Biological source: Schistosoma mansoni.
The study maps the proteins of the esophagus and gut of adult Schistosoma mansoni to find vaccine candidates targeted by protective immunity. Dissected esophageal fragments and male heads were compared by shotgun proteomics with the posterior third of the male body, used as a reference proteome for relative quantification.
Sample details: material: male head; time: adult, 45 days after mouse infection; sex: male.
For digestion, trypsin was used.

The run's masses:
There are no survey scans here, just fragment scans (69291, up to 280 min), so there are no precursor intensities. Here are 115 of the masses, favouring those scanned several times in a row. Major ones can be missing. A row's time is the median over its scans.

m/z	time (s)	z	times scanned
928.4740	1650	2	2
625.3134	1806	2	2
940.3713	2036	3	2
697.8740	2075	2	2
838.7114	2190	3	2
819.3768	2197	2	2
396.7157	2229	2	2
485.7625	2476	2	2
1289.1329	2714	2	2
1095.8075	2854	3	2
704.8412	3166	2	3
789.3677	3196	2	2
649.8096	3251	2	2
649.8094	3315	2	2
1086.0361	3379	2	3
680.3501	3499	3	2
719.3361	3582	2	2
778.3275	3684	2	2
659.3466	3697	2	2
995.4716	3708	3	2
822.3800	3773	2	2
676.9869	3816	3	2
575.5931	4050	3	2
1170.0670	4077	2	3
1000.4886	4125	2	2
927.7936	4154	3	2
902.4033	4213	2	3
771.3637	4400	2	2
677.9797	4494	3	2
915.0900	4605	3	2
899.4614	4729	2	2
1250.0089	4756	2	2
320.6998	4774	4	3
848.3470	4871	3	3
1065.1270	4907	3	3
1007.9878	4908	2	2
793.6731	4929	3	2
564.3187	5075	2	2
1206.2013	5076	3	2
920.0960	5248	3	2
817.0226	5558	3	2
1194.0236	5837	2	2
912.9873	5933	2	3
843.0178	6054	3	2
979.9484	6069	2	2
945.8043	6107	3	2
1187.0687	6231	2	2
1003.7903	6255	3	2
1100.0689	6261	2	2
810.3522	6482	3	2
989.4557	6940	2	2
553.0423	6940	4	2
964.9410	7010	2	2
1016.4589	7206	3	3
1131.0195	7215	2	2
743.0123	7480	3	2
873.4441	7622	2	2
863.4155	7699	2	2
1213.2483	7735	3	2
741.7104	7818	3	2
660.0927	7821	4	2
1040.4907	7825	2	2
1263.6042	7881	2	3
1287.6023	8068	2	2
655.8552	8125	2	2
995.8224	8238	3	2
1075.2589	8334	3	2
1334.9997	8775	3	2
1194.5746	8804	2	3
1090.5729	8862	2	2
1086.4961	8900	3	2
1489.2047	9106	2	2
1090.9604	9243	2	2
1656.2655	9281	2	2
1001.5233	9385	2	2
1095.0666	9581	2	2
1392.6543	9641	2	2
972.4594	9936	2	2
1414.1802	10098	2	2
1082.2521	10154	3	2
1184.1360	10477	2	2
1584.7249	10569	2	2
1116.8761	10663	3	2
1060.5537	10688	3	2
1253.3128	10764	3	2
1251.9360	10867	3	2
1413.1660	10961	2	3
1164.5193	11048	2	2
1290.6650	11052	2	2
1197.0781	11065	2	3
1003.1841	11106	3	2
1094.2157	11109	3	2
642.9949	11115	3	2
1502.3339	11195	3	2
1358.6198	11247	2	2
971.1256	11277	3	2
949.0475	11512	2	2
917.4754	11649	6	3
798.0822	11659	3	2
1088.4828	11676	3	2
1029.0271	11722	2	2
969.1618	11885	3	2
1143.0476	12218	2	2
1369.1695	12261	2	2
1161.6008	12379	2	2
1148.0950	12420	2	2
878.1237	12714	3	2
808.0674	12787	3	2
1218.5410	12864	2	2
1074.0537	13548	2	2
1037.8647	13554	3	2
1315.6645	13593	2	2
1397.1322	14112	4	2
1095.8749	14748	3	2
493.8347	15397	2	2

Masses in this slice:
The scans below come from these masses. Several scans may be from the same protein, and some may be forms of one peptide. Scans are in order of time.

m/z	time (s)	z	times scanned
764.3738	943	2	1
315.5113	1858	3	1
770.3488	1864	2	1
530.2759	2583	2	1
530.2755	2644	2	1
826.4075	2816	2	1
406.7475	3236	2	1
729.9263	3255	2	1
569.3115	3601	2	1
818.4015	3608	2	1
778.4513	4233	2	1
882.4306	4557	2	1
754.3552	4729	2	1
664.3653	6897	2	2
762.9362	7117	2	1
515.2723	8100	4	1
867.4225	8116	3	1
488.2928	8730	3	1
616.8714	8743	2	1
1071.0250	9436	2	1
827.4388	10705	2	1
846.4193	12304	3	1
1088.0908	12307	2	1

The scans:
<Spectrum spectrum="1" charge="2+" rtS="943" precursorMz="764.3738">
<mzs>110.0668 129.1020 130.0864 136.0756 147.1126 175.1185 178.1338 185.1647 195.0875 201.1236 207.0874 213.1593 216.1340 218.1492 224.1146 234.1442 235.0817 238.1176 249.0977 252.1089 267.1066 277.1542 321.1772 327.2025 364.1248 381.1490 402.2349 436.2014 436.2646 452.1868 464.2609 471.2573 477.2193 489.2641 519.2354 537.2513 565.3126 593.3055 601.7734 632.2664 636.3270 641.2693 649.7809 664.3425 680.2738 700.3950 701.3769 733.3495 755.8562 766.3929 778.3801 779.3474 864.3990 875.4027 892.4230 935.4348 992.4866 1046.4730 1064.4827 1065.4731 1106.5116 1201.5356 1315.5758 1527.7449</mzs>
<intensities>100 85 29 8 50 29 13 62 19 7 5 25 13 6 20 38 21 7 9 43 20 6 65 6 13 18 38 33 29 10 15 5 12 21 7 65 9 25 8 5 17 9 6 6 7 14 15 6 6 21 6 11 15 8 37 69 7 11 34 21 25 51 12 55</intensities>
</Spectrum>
Interpretation: LVNHEANNVTDSSK
Certainty: 99%
Peak assignments:
ion	m/z
y1-18	129.1020
y1-17	130.0864
y1	147.1126
a2	185.1647
internal VT	201.1236
b2	213.1593
y2-18	216.1340
internal NH-28	224.1146
y2	234.1442
internal HE-18	249.0977
internal NH	252.1089
internal HE	267.1066
y3	321.1772
b3	327.2025
internal NHE	381.1490
y4	436.2014
a4	436.2646
internal NHEA	452.1868
b4	464.2609
y5-18	519.2354
y5	537.2513
b5	593.3055
y6	636.3270
y12-17^2+	649.7809
b6	664.3425
prec-17^2+	755.8562
b7	778.3801
y8	864.3990
b8-17	875.4027
b8	892.4230
y9	935.4348
y10-18	1046.4730
y10	1064.4827
y11	1201.5356
y12	1315.5758
prec	1527.7449

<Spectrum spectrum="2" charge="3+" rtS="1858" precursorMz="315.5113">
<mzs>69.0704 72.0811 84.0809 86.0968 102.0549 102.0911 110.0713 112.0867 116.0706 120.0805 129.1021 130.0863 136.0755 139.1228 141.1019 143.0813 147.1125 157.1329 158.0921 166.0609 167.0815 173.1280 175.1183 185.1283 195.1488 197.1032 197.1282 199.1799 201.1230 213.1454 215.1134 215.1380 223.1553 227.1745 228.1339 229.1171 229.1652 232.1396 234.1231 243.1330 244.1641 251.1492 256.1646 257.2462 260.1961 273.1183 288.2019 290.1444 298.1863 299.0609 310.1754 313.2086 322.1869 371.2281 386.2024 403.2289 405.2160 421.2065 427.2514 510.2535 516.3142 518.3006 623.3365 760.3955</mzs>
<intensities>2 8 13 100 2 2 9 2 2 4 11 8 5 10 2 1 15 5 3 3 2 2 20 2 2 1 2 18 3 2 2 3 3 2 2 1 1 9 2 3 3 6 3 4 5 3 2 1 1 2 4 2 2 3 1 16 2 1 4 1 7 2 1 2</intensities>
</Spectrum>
Interpretation: ALHLAEYK
Certainty: 99%
Peak assignments:
ion	m/z
immonium K-17	84.0809
immonium L/I	86.0968
immonium E	102.0549
immonium H	110.0713
y1-18	129.1021
y1-17	130.0863
immonium Y	136.0755
y1	147.1125
a2	157.1329
b2	185.1283
internal LH-28	223.1553
internal LH	251.1492
y2	310.1754
b3	322.1869
y3-18	421.2065
y4	510.2535
y5	623.3365
y6	760.3955

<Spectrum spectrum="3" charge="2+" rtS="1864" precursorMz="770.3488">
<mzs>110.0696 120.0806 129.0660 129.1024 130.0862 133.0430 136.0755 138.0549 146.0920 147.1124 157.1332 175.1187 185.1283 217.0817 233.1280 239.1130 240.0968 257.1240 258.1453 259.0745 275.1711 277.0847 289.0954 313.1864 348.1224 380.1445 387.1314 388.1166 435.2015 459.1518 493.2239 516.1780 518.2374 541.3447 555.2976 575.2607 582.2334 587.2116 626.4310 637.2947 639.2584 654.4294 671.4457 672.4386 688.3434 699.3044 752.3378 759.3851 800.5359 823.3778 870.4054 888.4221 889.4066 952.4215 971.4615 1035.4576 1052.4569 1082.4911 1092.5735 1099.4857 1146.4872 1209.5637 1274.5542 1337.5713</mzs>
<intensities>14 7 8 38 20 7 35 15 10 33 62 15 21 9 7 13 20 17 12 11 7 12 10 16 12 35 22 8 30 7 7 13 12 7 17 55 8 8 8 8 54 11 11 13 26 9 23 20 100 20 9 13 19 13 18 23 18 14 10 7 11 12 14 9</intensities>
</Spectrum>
Interpretation: AIQQM[+15.9949]EALGM[+15.9949]C[+57.0215]QK
Certainty: 99%
Peak assignments:
ion	m/z
y1-18	129.1024
y1-17	130.0862
immonium C(cam)	133.0430
y1	147.1124
a2	157.1332
b2	185.1283
y2-17	258.1453
y2	275.1711
b3	313.1864
internal M[+15.9949]EA	348.1224
y3	435.2015
y4-64	518.2374
y5-64	575.2607
y4	582.2334
y5	639.2584
y6-64	688.3434
y6	752.3378
y7-64	759.3851
y7	823.3778
y8-64	888.4221
y8	952.4215
y9-64	1035.4576
y11-18	1337.5713

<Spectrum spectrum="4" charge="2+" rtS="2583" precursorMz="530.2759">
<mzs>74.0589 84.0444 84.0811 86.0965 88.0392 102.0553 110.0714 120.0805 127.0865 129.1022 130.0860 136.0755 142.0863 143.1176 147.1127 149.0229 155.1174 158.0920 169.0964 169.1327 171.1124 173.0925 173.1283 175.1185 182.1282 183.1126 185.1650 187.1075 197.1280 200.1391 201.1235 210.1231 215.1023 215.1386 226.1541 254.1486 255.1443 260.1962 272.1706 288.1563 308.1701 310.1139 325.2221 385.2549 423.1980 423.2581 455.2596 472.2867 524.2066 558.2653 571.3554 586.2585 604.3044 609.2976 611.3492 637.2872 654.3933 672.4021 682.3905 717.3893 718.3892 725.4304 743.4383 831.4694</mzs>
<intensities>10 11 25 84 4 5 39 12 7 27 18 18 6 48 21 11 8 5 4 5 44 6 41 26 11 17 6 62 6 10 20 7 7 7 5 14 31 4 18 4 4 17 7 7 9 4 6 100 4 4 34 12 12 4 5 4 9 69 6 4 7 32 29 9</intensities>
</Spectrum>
Interpretation: DVDGHLYIK
Certainty: 99%
Peak assignments:
ion	m/z
immonium K-17	84.0811
immonium L/I	86.0965
a1	88.0392
immonium H	110.0714
y1-18	129.1022
y1-17	130.0860
immonium Y	136.0755
y1	147.1127
a2	187.1075
b2	215.1023
y2	260.1962
internal GHL	308.1701
internal DGH	310.1139
internal DGHL	423.1980
y3	423.2581
b5	524.2066
a6	609.2976
b6	637.2872

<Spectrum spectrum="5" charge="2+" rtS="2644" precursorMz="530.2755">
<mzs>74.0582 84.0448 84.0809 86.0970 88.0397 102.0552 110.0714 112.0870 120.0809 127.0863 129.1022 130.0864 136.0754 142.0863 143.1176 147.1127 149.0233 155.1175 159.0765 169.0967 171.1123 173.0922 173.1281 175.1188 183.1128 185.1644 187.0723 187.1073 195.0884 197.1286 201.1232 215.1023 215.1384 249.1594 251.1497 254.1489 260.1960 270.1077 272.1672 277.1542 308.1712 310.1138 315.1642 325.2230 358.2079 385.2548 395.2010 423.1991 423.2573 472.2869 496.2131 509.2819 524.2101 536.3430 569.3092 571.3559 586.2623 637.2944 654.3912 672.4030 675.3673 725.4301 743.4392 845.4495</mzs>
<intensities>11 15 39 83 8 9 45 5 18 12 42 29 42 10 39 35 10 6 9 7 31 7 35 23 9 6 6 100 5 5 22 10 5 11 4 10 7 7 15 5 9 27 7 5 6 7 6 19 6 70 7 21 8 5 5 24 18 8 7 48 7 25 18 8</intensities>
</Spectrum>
The same precursor as scan 4. Recurring here: that scan's b2, b5, b6, y1, y2 and y3.
Interpretation: DVDGHLYIK
Certainty: 99%
Peak assignments:
ion	m/z
immonium K-17	84.0809
immonium L/I	86.0970
a1	88.0397
immonium H	110.0714
y1-18	129.1022
y1-17	130.0864
immonium Y	136.0754
y1	147.1127
a2	187.1073
b2	215.1023
y2	260.1960
internal GHL	308.1712
internal DGH	310.1138
internal DGHL	423.1991
y3	423.2573
a5	496.2131
b5	524.2101
y4	536.3430
b6	637.2944
y7	845.4495

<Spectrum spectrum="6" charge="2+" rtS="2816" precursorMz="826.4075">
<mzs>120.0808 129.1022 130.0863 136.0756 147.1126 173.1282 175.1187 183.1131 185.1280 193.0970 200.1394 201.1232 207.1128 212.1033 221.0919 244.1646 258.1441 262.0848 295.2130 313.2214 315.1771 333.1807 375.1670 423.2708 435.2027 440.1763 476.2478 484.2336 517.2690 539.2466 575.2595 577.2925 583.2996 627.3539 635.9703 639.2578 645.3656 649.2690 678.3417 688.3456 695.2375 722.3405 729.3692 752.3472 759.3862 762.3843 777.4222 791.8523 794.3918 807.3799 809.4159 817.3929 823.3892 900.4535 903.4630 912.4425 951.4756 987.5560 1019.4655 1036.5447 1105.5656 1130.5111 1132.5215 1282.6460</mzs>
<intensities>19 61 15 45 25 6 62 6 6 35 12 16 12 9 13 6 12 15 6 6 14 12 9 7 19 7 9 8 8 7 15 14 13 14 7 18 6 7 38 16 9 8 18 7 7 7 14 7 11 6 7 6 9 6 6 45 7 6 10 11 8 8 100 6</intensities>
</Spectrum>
Against scan 3, the neutral mass is about 112.12 Da heavier. The peaks in common include scan 3's y1, y3, y5, y6 and y7.
Interpretation: KAIQQMEALGM[+15.9949]C[+57.0215]QK
Certainty: 90%
Peak assignments:
ion	m/z
y1-18	129.1022
y1-17	130.0863
y1	147.1126
b2-17	183.1131
b2	200.1394
y2-17	258.1441
b3-18	295.2130
b3	313.2214
b4-18	423.2708
y3	435.2027
y5-64	575.2595
y5	639.2578
y6-64	688.3456
y6	752.3472
y7-64	759.3862
prec-18^2+	817.3929
y7	823.3892
b8	900.4535
y9-64	1019.4655

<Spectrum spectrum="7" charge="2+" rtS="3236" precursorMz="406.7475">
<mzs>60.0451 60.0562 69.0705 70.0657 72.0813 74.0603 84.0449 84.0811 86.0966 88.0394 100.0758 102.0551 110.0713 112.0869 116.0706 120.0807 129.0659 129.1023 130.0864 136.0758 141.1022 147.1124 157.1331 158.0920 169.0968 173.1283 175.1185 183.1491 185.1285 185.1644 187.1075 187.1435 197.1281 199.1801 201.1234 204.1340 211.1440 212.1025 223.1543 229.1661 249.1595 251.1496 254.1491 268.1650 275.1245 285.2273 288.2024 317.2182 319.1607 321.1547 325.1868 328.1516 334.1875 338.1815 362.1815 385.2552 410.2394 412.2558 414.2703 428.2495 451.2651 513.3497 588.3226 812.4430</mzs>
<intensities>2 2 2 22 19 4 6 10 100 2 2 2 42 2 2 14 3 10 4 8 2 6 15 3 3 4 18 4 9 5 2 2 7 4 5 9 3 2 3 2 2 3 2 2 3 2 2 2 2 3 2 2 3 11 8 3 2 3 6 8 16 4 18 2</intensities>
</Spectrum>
Interpretation: LSTPIPGK
Certainty: 40%
Could also be: something unlisted, 60%
Peak assignments:
ion	m/z
immonium S	60.0451
immonium P	70.0657
immonium T	74.0603
immonium K-17	84.0811
immonium L/I	86.0966
y1-18	129.1023
y1-17	130.0864
y1	147.1124
a2	173.1283
y2-17	187.1075
b2	201.1234
y2	204.1340
internal IPG	268.1650
y4	414.2703

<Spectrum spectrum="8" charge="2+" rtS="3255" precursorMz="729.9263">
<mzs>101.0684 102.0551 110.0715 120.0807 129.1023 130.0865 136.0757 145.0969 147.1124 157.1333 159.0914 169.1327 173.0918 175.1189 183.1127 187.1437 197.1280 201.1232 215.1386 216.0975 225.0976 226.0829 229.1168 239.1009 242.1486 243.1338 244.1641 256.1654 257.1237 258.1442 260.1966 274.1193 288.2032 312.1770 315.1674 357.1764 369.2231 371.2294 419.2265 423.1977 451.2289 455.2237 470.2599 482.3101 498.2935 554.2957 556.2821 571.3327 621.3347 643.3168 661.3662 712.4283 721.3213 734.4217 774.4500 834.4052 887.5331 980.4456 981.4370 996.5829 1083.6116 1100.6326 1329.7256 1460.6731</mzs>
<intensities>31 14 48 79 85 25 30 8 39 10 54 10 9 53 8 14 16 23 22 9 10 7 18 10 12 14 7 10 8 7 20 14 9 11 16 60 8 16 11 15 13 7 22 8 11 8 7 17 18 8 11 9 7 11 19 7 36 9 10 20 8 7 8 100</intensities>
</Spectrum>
Interpretation: KGTANVLIASSVAAR at M+1
Certainty: 90%
Peak assignments:
ion	m/z
y1	175.1189
b5-17	455.2237
b6-17	554.2957
b12^2+	571.3327
y7	661.3662
y8	774.4500
y9	887.5331
y11-17	1083.6116
y11	1100.6326
y14	1329.7256

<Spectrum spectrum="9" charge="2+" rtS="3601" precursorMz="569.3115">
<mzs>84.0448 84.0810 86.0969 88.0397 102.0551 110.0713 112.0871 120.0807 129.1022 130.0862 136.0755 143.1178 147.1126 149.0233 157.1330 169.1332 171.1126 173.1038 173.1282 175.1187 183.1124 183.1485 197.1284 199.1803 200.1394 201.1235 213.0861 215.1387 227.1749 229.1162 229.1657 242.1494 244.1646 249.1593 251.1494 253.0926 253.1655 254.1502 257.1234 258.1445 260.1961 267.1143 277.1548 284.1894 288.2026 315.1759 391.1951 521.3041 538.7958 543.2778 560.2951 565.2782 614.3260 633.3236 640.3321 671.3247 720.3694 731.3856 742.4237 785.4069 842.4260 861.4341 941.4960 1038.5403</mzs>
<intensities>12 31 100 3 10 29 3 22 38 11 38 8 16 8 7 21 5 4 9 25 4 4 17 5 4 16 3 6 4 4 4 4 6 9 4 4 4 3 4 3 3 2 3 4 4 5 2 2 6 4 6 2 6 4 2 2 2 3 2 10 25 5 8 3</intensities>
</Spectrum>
Interpretation: VPVGPQGAWAR
Certainty: 99%
Peak assignments:
ion	m/z
immonium Q-17	84.0448
immonium R-17	112.0871
a2	169.1332
y1	175.1187
b2	197.1284
y5	560.2951
y6-17	671.3247
y7	785.4069
y8	842.4260
y9	941.4960
y10	1038.5403

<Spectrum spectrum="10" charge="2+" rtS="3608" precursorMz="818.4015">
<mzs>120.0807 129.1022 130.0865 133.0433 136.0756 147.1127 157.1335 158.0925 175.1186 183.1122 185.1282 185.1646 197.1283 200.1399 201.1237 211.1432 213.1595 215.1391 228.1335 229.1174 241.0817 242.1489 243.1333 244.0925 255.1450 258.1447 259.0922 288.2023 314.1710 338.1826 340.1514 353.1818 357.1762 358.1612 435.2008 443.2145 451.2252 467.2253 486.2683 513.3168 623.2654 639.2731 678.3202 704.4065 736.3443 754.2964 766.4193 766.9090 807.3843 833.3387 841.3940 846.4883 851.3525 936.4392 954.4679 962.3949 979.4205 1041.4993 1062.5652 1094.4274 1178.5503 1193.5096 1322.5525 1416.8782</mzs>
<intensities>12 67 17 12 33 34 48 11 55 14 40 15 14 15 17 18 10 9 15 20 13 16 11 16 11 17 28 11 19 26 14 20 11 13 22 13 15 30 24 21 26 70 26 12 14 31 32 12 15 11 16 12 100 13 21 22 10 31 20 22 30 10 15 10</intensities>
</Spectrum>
Compared with scan 6, this peptide measures about 16.01 Da lighter. Recurring here: scan 6's b2, y1 and y3. Shifted by that mass: that scan's y6 to 736.3443, y7 to 807.3843.
Interpretation: KAIQQMEALGMC[+57.0215]QK
Certainty: 90%
Peak assignments:
ion	m/z
y1-18	129.1022
y1-17	130.0865
immonium C(cam)	133.0433
y1	147.1127
b2-17	183.1122
b2	200.1399
y2-17	258.1447
y3	435.2008
y5	623.2654
y6	736.3443
y7	807.3843
y8	936.4392

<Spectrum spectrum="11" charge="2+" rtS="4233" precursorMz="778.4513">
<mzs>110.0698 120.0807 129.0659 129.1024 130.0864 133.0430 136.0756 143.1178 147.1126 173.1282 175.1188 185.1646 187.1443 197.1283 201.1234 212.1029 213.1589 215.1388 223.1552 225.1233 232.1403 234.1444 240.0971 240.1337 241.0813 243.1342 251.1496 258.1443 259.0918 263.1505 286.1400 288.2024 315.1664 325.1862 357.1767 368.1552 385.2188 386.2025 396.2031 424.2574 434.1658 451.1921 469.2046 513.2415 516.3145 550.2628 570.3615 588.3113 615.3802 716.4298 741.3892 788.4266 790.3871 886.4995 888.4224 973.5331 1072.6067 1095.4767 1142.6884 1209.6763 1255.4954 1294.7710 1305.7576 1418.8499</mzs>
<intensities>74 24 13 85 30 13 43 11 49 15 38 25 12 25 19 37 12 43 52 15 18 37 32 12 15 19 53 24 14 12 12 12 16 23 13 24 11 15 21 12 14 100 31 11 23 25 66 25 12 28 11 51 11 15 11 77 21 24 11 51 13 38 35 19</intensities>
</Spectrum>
Interpretation: HLYIRPTGLTGLSK
Certainty: 90%
Peak assignments:
ion	m/z
immonium H	110.0698
y1-18	129.1024
y1-17	130.0864
immonium Y	136.0756
y1	147.1126
a2	223.1552
y2	234.1444
internal GLS-18	240.1337
b2	251.1496
internal GLS	258.1443
b3-18	396.2031
y11	1142.6884
b11	1209.6763
y12	1305.7576
y13	1418.8499

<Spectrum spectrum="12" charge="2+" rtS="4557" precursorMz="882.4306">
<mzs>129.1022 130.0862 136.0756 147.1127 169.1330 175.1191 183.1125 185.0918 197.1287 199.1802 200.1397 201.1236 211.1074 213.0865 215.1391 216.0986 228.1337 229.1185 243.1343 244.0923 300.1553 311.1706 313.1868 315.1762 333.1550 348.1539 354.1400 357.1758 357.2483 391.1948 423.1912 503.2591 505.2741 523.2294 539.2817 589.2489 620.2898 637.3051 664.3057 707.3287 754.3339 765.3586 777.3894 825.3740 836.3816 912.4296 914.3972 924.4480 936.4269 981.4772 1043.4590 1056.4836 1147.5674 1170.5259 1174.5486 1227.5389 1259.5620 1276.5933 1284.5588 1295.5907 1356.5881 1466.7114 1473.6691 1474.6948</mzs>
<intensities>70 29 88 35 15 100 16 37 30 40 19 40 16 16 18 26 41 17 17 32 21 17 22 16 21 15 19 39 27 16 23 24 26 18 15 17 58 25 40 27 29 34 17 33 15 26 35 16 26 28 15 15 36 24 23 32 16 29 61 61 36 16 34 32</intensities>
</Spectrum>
Interpretation: LNELNELTTNPSSSDK at M+2
Certainty: 80%
Could also be: LNELN[+0.9840]ELTTNPSSSDK at M+1, 5%
The extra dalton could be deamidation or an isotope peak.
Peak assignments for the leading candidate:
ion	m/z
y1-18	129.1022
y1-17	130.0862
y1	147.1127
a2	200.1397
b2-17	211.1074
b2	228.1337
b3	357.1758
y5	523.2294
y6	620.2898
y9	936.4269

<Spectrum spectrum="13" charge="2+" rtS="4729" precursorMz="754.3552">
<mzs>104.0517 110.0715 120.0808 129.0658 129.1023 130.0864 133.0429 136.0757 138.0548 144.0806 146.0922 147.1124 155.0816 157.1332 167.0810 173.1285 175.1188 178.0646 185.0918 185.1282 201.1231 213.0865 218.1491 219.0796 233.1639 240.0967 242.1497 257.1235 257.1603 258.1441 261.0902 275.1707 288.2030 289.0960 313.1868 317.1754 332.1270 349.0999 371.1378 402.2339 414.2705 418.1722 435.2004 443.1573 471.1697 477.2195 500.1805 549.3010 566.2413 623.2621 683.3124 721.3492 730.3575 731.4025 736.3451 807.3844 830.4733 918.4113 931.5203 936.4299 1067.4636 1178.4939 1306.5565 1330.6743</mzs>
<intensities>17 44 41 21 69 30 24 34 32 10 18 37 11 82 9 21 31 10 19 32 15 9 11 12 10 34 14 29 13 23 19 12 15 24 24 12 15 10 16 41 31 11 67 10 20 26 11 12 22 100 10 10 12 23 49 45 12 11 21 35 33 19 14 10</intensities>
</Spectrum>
Against scan 3, this peptide measures about 31.99 Da lighter. Shared peaks include scan 3's b2, b3, y1, y2 and y3.
Interpretation: AIQQMEALGMC[+57.0215]QK
Certainty: 99%
Peak assignments:
ion	m/z
immonium M	104.0517
y1-18	129.1023
y1-17	130.0864
immonium C(cam)	133.0429
y1	147.1124
a2	157.1332
b2	185.1282
internal IQ	242.1497
internal QQ	257.1235
y2-18	257.1603
y2-17	258.1441
internal ME	261.0902
y2	275.1707
internal C[+57.0215]Q	289.0960
b3	313.1868
internal MEA	332.1270
internal GMC[+57.0215]	349.0999
y3-17	418.1722
y3	435.2004
y4	566.2413
y5	623.2621
b6-18	683.3124
y6	736.3451
y7	807.3844
y8-18	918.4113
y8	936.4299
y9	1067.4636
y10-17	1178.4939
y11-17	1306.5565

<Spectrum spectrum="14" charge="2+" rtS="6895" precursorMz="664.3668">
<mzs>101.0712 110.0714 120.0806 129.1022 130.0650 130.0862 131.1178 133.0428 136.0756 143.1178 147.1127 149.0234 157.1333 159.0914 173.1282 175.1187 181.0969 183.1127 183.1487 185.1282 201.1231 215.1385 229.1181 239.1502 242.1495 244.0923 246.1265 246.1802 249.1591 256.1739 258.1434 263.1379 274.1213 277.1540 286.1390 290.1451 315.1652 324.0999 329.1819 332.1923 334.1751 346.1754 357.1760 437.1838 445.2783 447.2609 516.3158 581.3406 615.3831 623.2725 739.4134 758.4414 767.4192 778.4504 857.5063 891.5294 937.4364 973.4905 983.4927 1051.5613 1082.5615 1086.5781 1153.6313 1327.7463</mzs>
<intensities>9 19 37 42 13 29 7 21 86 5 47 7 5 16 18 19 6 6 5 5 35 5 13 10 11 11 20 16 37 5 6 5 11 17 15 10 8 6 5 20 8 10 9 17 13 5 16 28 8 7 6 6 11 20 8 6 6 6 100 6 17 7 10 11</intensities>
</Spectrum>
Interpretation: VRLPDWTDVVK
Certainty: 90%
Peak assignments:
ion	m/z
y1-18	129.1022
y1-17	130.0862
y1	147.1127
immonium W	159.0914
b2-17	239.1502
y2	246.1802
b2	256.1739
b5	581.3406
b6	767.4192
b8	983.4927
b9	1082.5615

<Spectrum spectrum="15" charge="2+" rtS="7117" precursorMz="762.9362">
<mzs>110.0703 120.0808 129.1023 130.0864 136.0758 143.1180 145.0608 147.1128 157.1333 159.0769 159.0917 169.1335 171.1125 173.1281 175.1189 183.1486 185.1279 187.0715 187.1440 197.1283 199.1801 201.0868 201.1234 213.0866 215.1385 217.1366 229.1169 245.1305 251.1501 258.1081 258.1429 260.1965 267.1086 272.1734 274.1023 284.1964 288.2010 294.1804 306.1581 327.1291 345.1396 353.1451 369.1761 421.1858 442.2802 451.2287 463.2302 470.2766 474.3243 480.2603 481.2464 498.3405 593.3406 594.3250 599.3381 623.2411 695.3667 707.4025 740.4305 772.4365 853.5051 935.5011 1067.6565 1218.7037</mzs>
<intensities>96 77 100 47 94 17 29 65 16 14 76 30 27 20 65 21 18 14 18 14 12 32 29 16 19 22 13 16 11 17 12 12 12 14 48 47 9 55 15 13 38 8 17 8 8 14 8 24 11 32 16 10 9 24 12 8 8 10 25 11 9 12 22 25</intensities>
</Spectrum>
Interpretation: SGEAITLIHETLLK
Certainty: 99%
Peak assignments:
ion	m/z
immonium H	110.0703
y1-18	129.1023
y1-17	130.0864
b2	145.0608
y1	147.1128
internal GEA	258.1081
y2	260.1965
b3	274.1023
b4-18	327.1291
b4	345.1396
y4	474.3243
y6	740.4305
y7	853.5051
y9	1067.6565

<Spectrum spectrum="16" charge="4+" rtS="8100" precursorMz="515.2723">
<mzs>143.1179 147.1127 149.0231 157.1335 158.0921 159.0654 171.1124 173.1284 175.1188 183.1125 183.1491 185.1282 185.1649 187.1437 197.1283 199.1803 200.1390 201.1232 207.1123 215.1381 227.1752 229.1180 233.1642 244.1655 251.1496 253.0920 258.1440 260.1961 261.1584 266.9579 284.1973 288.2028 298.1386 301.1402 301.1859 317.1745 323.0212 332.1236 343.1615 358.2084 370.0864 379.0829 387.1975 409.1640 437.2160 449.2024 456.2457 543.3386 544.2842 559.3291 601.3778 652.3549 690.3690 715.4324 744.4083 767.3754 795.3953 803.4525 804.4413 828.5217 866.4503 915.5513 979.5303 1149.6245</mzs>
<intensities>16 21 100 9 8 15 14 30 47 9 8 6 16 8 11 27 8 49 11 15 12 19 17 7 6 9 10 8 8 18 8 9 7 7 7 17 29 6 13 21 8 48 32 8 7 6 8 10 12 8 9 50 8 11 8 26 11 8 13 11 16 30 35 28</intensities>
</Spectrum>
Interpretation: IDSFVM[+15.9949]SLGILVDHKPDR
Certainty: 90%
Peak assignments:
ion	m/z
y1-17	158.0921
y1	175.1188
a2	201.1232
b2	229.1180
internal SLG	258.1440
internal LGI	284.1973
b3-18	298.1386
y3	387.1975
internal DSFV	449.2024
b5-18	544.2842
y5	652.3549
y6	767.3754
y7	866.4503
y8	979.5303
y10	1149.6245

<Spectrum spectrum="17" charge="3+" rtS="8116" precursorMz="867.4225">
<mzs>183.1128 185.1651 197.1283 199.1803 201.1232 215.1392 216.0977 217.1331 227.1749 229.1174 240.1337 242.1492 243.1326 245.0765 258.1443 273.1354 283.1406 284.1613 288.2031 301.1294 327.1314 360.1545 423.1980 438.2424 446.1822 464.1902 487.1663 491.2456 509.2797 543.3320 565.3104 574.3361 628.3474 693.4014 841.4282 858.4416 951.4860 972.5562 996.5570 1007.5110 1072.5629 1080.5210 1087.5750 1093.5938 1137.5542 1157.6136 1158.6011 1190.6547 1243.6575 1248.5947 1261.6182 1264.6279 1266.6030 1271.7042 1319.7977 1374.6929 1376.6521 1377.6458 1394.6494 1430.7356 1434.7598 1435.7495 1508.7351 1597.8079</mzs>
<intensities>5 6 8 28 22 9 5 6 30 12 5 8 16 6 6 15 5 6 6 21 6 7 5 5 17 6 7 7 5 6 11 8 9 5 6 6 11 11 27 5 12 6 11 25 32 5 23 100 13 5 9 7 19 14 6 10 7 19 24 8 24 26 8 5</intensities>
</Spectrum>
Interpretation: LLLEYANM[+15.9949]EIQEGEEEKYNIR
Certainty: 90%
Peak assignments:
ion	m/z
a2	199.1803
b2	227.1749
y2	288.2031
y4	565.3104
y5	693.4014
y7	951.4860
y8	1080.5210
y9	1137.5542
y10-18	1248.5947
y10	1266.6030
y11-18	1376.6521
y11-17	1377.6458
y11	1394.6494

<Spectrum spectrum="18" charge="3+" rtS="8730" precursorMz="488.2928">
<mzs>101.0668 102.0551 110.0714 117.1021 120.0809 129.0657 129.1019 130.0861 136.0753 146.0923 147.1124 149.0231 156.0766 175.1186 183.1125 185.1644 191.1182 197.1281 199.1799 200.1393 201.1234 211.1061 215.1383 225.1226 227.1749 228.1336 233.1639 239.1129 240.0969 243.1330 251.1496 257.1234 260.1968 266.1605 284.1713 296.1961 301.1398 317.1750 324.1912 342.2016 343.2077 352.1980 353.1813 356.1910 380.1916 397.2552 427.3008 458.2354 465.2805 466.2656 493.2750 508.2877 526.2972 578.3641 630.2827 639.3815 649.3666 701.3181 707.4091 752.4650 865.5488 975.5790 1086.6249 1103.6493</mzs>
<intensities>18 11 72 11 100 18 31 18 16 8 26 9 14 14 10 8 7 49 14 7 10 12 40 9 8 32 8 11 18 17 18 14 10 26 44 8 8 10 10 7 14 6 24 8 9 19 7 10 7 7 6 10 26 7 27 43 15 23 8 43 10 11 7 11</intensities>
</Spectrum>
Interpretation: ELVQQILLELHK
Certainty: 99%
Peak assignments:
ion	m/z
a1	102.0551
immonium H	110.0714
y1-18	129.1019
y1-17	130.0861
y1	147.1124
a2	215.1383
b2-18	225.1226
b2	243.1330
y2-18	266.1605
y2	284.1713
b3-18	324.1912
b3	342.2016
internal VQQ	356.1910
internal ELH	380.1916
y3	397.2552
internal LELH	493.2750
y4-18	508.2877
y4	526.2972
y5	639.3815
y6	752.4650
y7	865.5488
y9-18	1103.6493

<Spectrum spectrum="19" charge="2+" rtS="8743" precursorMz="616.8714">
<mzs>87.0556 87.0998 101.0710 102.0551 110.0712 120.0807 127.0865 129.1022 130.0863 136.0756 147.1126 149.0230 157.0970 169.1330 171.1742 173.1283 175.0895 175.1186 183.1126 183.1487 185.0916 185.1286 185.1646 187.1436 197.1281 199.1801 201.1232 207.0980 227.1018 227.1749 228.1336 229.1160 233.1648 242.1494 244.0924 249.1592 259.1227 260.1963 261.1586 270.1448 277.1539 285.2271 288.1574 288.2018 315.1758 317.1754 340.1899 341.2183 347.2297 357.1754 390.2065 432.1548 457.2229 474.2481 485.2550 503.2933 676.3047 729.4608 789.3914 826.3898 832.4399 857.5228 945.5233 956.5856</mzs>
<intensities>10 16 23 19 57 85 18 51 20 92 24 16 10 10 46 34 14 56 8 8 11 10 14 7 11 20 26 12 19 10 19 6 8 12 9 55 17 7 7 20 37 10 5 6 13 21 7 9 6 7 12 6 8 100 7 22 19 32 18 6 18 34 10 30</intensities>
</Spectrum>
Interpretation: YLVQLILSGAR
Certainty: 99%
Peak assignments:
ion	m/z
immonium Q	101.0710
immonium Y	136.0756
y1	175.1186
a2	249.1592
b2	277.1539
internal LVQ	341.2183
y4	390.2065
y5	503.2933
y7	729.4608
y8	857.5228
y9	956.5856

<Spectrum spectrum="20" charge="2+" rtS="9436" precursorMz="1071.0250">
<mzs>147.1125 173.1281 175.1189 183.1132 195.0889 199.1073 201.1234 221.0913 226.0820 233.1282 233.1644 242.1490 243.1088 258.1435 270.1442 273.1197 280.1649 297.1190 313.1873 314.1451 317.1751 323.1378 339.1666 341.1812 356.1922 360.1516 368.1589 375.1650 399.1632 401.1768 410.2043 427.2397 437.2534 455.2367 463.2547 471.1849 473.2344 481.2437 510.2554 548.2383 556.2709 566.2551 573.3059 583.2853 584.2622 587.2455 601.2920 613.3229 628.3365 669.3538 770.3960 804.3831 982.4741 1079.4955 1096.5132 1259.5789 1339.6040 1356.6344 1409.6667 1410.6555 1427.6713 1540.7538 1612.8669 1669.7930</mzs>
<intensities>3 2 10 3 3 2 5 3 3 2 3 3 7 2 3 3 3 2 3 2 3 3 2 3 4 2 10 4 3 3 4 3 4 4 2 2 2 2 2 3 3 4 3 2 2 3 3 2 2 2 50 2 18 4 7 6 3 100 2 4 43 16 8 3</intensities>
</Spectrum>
Interpretation: LSSANQLAPYNPDWFYVR
Certainty: 99%
Peak assignments:
ion	m/z
a2	173.1281
y1	175.1189
b2-18	183.1132
b2	201.1234
internal QL	242.1490
internal NQ	243.1088
b3-18	270.1442
internal SAN	273.1197
internal QLA	313.1873
internal ANQ	314.1451
b4-18	341.1812
internal NQL	356.1922
internal SSAN	360.1516
internal PYN	375.1650
internal PDW	399.1632
internal SANQ	401.1768
internal FYV	410.2043
y3	437.2534
b5	473.2344
b6-18	583.2853
b6-17	584.2622
internal PYNPD	587.2455
b6	601.2920
y5	770.3960
y7	982.4741
y8-17	1079.4955
y8	1096.5132
y9	1259.5789
y10-17	1339.6040
y10	1356.6344
y11-18	1409.6667
y11-17	1410.6555
y11	1427.6713
y12	1540.7538

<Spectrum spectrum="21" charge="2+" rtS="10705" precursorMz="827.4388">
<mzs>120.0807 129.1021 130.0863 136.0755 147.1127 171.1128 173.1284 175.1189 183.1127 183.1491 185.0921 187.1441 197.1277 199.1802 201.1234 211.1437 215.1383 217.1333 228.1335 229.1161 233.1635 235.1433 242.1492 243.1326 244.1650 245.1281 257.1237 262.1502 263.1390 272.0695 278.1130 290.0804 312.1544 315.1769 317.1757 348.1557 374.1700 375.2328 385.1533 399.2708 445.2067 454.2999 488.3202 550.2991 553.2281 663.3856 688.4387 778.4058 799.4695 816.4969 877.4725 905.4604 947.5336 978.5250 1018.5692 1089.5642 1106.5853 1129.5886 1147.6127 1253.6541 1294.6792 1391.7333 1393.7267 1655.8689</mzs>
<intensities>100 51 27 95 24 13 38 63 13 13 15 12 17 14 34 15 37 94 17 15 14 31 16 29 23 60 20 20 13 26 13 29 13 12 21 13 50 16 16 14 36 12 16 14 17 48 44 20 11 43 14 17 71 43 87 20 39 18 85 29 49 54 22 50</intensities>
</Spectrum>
Interpretation: VYPFEAMQSLLISR
Certainty: 99%
Peak assignments:
ion	m/z
immonium F	120.0807
immonium Y	136.0755
internal SL-28	173.1284
y1	175.1189
internal SL-18	183.1127
internal SL	201.1234
a2	235.1433
b2-18	245.1281
y2	262.1502
b2	263.1390
internal FEA	348.1557
internal PFE	374.1700
y3	375.2328
internal PFEA	445.2067
y4	488.3202
y6	688.4387
y7-17	799.4695
y7	816.4969
y8	947.5336
y9	1018.5692
y10	1147.6127
y11	1294.6792
y12	1391.7333

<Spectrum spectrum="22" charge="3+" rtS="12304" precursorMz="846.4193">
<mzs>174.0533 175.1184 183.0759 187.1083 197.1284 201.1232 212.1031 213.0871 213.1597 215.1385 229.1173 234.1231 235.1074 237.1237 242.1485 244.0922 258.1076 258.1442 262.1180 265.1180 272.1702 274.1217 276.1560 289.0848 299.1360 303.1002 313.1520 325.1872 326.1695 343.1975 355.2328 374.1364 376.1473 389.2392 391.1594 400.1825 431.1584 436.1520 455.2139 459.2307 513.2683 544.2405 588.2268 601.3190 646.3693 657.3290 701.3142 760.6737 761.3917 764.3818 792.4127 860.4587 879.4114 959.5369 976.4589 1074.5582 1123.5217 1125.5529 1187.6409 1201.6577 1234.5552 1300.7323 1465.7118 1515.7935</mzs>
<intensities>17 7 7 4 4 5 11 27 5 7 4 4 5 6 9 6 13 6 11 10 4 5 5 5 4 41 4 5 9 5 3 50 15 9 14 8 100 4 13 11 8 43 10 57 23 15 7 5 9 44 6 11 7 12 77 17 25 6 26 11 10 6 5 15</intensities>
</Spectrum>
Interpretation: no reliable match

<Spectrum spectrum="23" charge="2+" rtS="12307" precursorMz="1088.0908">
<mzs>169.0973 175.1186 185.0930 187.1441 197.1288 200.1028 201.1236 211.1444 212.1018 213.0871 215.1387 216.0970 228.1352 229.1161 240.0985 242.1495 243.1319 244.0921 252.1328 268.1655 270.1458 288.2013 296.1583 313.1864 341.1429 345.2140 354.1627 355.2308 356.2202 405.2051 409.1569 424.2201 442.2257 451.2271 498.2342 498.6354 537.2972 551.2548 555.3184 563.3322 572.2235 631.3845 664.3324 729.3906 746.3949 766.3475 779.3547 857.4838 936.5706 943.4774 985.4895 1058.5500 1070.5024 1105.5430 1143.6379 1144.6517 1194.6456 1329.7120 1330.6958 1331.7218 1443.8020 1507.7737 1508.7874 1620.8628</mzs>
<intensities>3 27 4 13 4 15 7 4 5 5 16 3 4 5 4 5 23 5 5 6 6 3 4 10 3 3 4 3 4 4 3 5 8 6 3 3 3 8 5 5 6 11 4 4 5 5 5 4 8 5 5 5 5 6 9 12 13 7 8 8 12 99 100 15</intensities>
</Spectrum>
Interpretation: ELAQLLPTDEEFLILFQR
Certainty: 90%
Peak assignments:
ion	m/z
y1	175.1186
a2	215.1387
b2	243.1319
b3-18	296.1583
internal LAQ	313.1864
internal QLL	355.2308
b4-18	424.2201
b4	442.2257
b5-18	537.2972
b5	555.3184
y4	563.3322
y7	936.5706
y9	1194.6456
y12	1507.7737
y12 isotope	1508.7874
y13	1620.8628

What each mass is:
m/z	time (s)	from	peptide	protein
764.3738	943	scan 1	LVNHEANNVTDSSK	MIF4G domain-containing protein (G4VTK4)
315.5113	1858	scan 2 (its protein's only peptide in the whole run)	ALHLAEYK	Translocation associated membrane protein,putative (G4LUW4) (rests on one peptide)
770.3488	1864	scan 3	AIQQM[+15.9949]EALGM[+15.9949]C[+57.0215]QK	Small ribosomal subunit protein eS19 (G4VR71)
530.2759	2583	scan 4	DVDGHLYIK	Small ribosomal subunit protein eS19 (G4VR71)
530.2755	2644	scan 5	DVDGHLYIK	Small ribosomal subunit protein eS19 (G4VR71)
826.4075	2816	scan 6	KAIQQMEALGM[+15.9949]C[+57.0215]QK	Small ribosomal subunit protein eS19 (G4VR71)
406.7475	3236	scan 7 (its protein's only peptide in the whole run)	LSTPIPGK (only a guess)	Serine/threonine-protein kinase DDB_G0282963 (A0A5K4F1M6), if the peptide is right (rests on one peptide)
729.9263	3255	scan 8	KGTANVLIASSVAAR at M+1	RNA helicase (A0A3Q0KQD4)
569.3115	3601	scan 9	VPVGPQGAWAR	MIF4G domain-containing protein (G4VTK4)
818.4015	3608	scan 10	KAIQQMEALGMC[+57.0215]QK	Small ribosomal subunit protein eS19 (G4VR71)
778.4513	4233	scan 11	HLYIRPTGLTGLSK	Small ribosomal subunit protein eS19 (G4VR71)
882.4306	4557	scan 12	LNELNELTTNPSSSDK at M+2 (uncertain)	MIF4G domain-containing protein (G4VTK4)
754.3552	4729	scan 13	AIQQMEALGMC[+57.0215]QK	Small ribosomal subunit protein eS19 (G4VR71)
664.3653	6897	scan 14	VRLPDWTDVVK	Small ribosomal subunit protein eS19 (G4VR71)
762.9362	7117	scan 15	SGEAITLIHETLLK	RNA helicase (A0A3Q0KQD4)
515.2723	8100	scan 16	IDSFVM[+15.9949]SLGILVDHKPDR	MIF4G domain-containing protein (G4VTK4)
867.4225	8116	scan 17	LLLEYANM[+15.9949]EIQEGEEEKYNIR	RNA helicase (A0A3Q0KQD4)
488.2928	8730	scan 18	ELVQQILLELHK	RNA helicase (A0A3Q0KQD4)
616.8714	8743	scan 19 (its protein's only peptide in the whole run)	YLVQLILSGAR	Putative mitochondria associated granulocyte macrophage csf signaling molecule (G4VF32) (rests on one peptide)
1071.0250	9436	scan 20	LSSANQLAPYNPDWFYVR	Small ribosomal subunit protein eS19 (G4VR71)
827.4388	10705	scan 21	VYPFEAMQSLLISR	RNA helicase (A0A3Q0KQD4)
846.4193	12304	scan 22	unknown	-
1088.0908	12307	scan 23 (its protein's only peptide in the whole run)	ELAQLLPTDEEFLILFQR	Putative calbindin-32 (G4VK91) (rests on one peptide)

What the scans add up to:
- Scans 1, 9, 12 and 16: 4 peptides of MIF4G domain-containing protein (G4VTK4). These scans cover residues 324-337, 662-672, 884-899 and 935-952 of its 1013 residues.
- Scans 3, 4, 5, 6, 10, 11, 13, 14 and 20: 6 peptides of Small ribosomal subunit protein eS19 (G4VR71). These scans cover residues 8-16, 28-56, 63-76 and 101-114 of its 142 residues.
- Scans 8, 15, 17, 18 and 21: 5 peptides of RNA helicase (A0A3Q0KQD4). These scans cover residues 197-210, 226-237, 483-497, 532-545 and 573-593 of its 625 residues.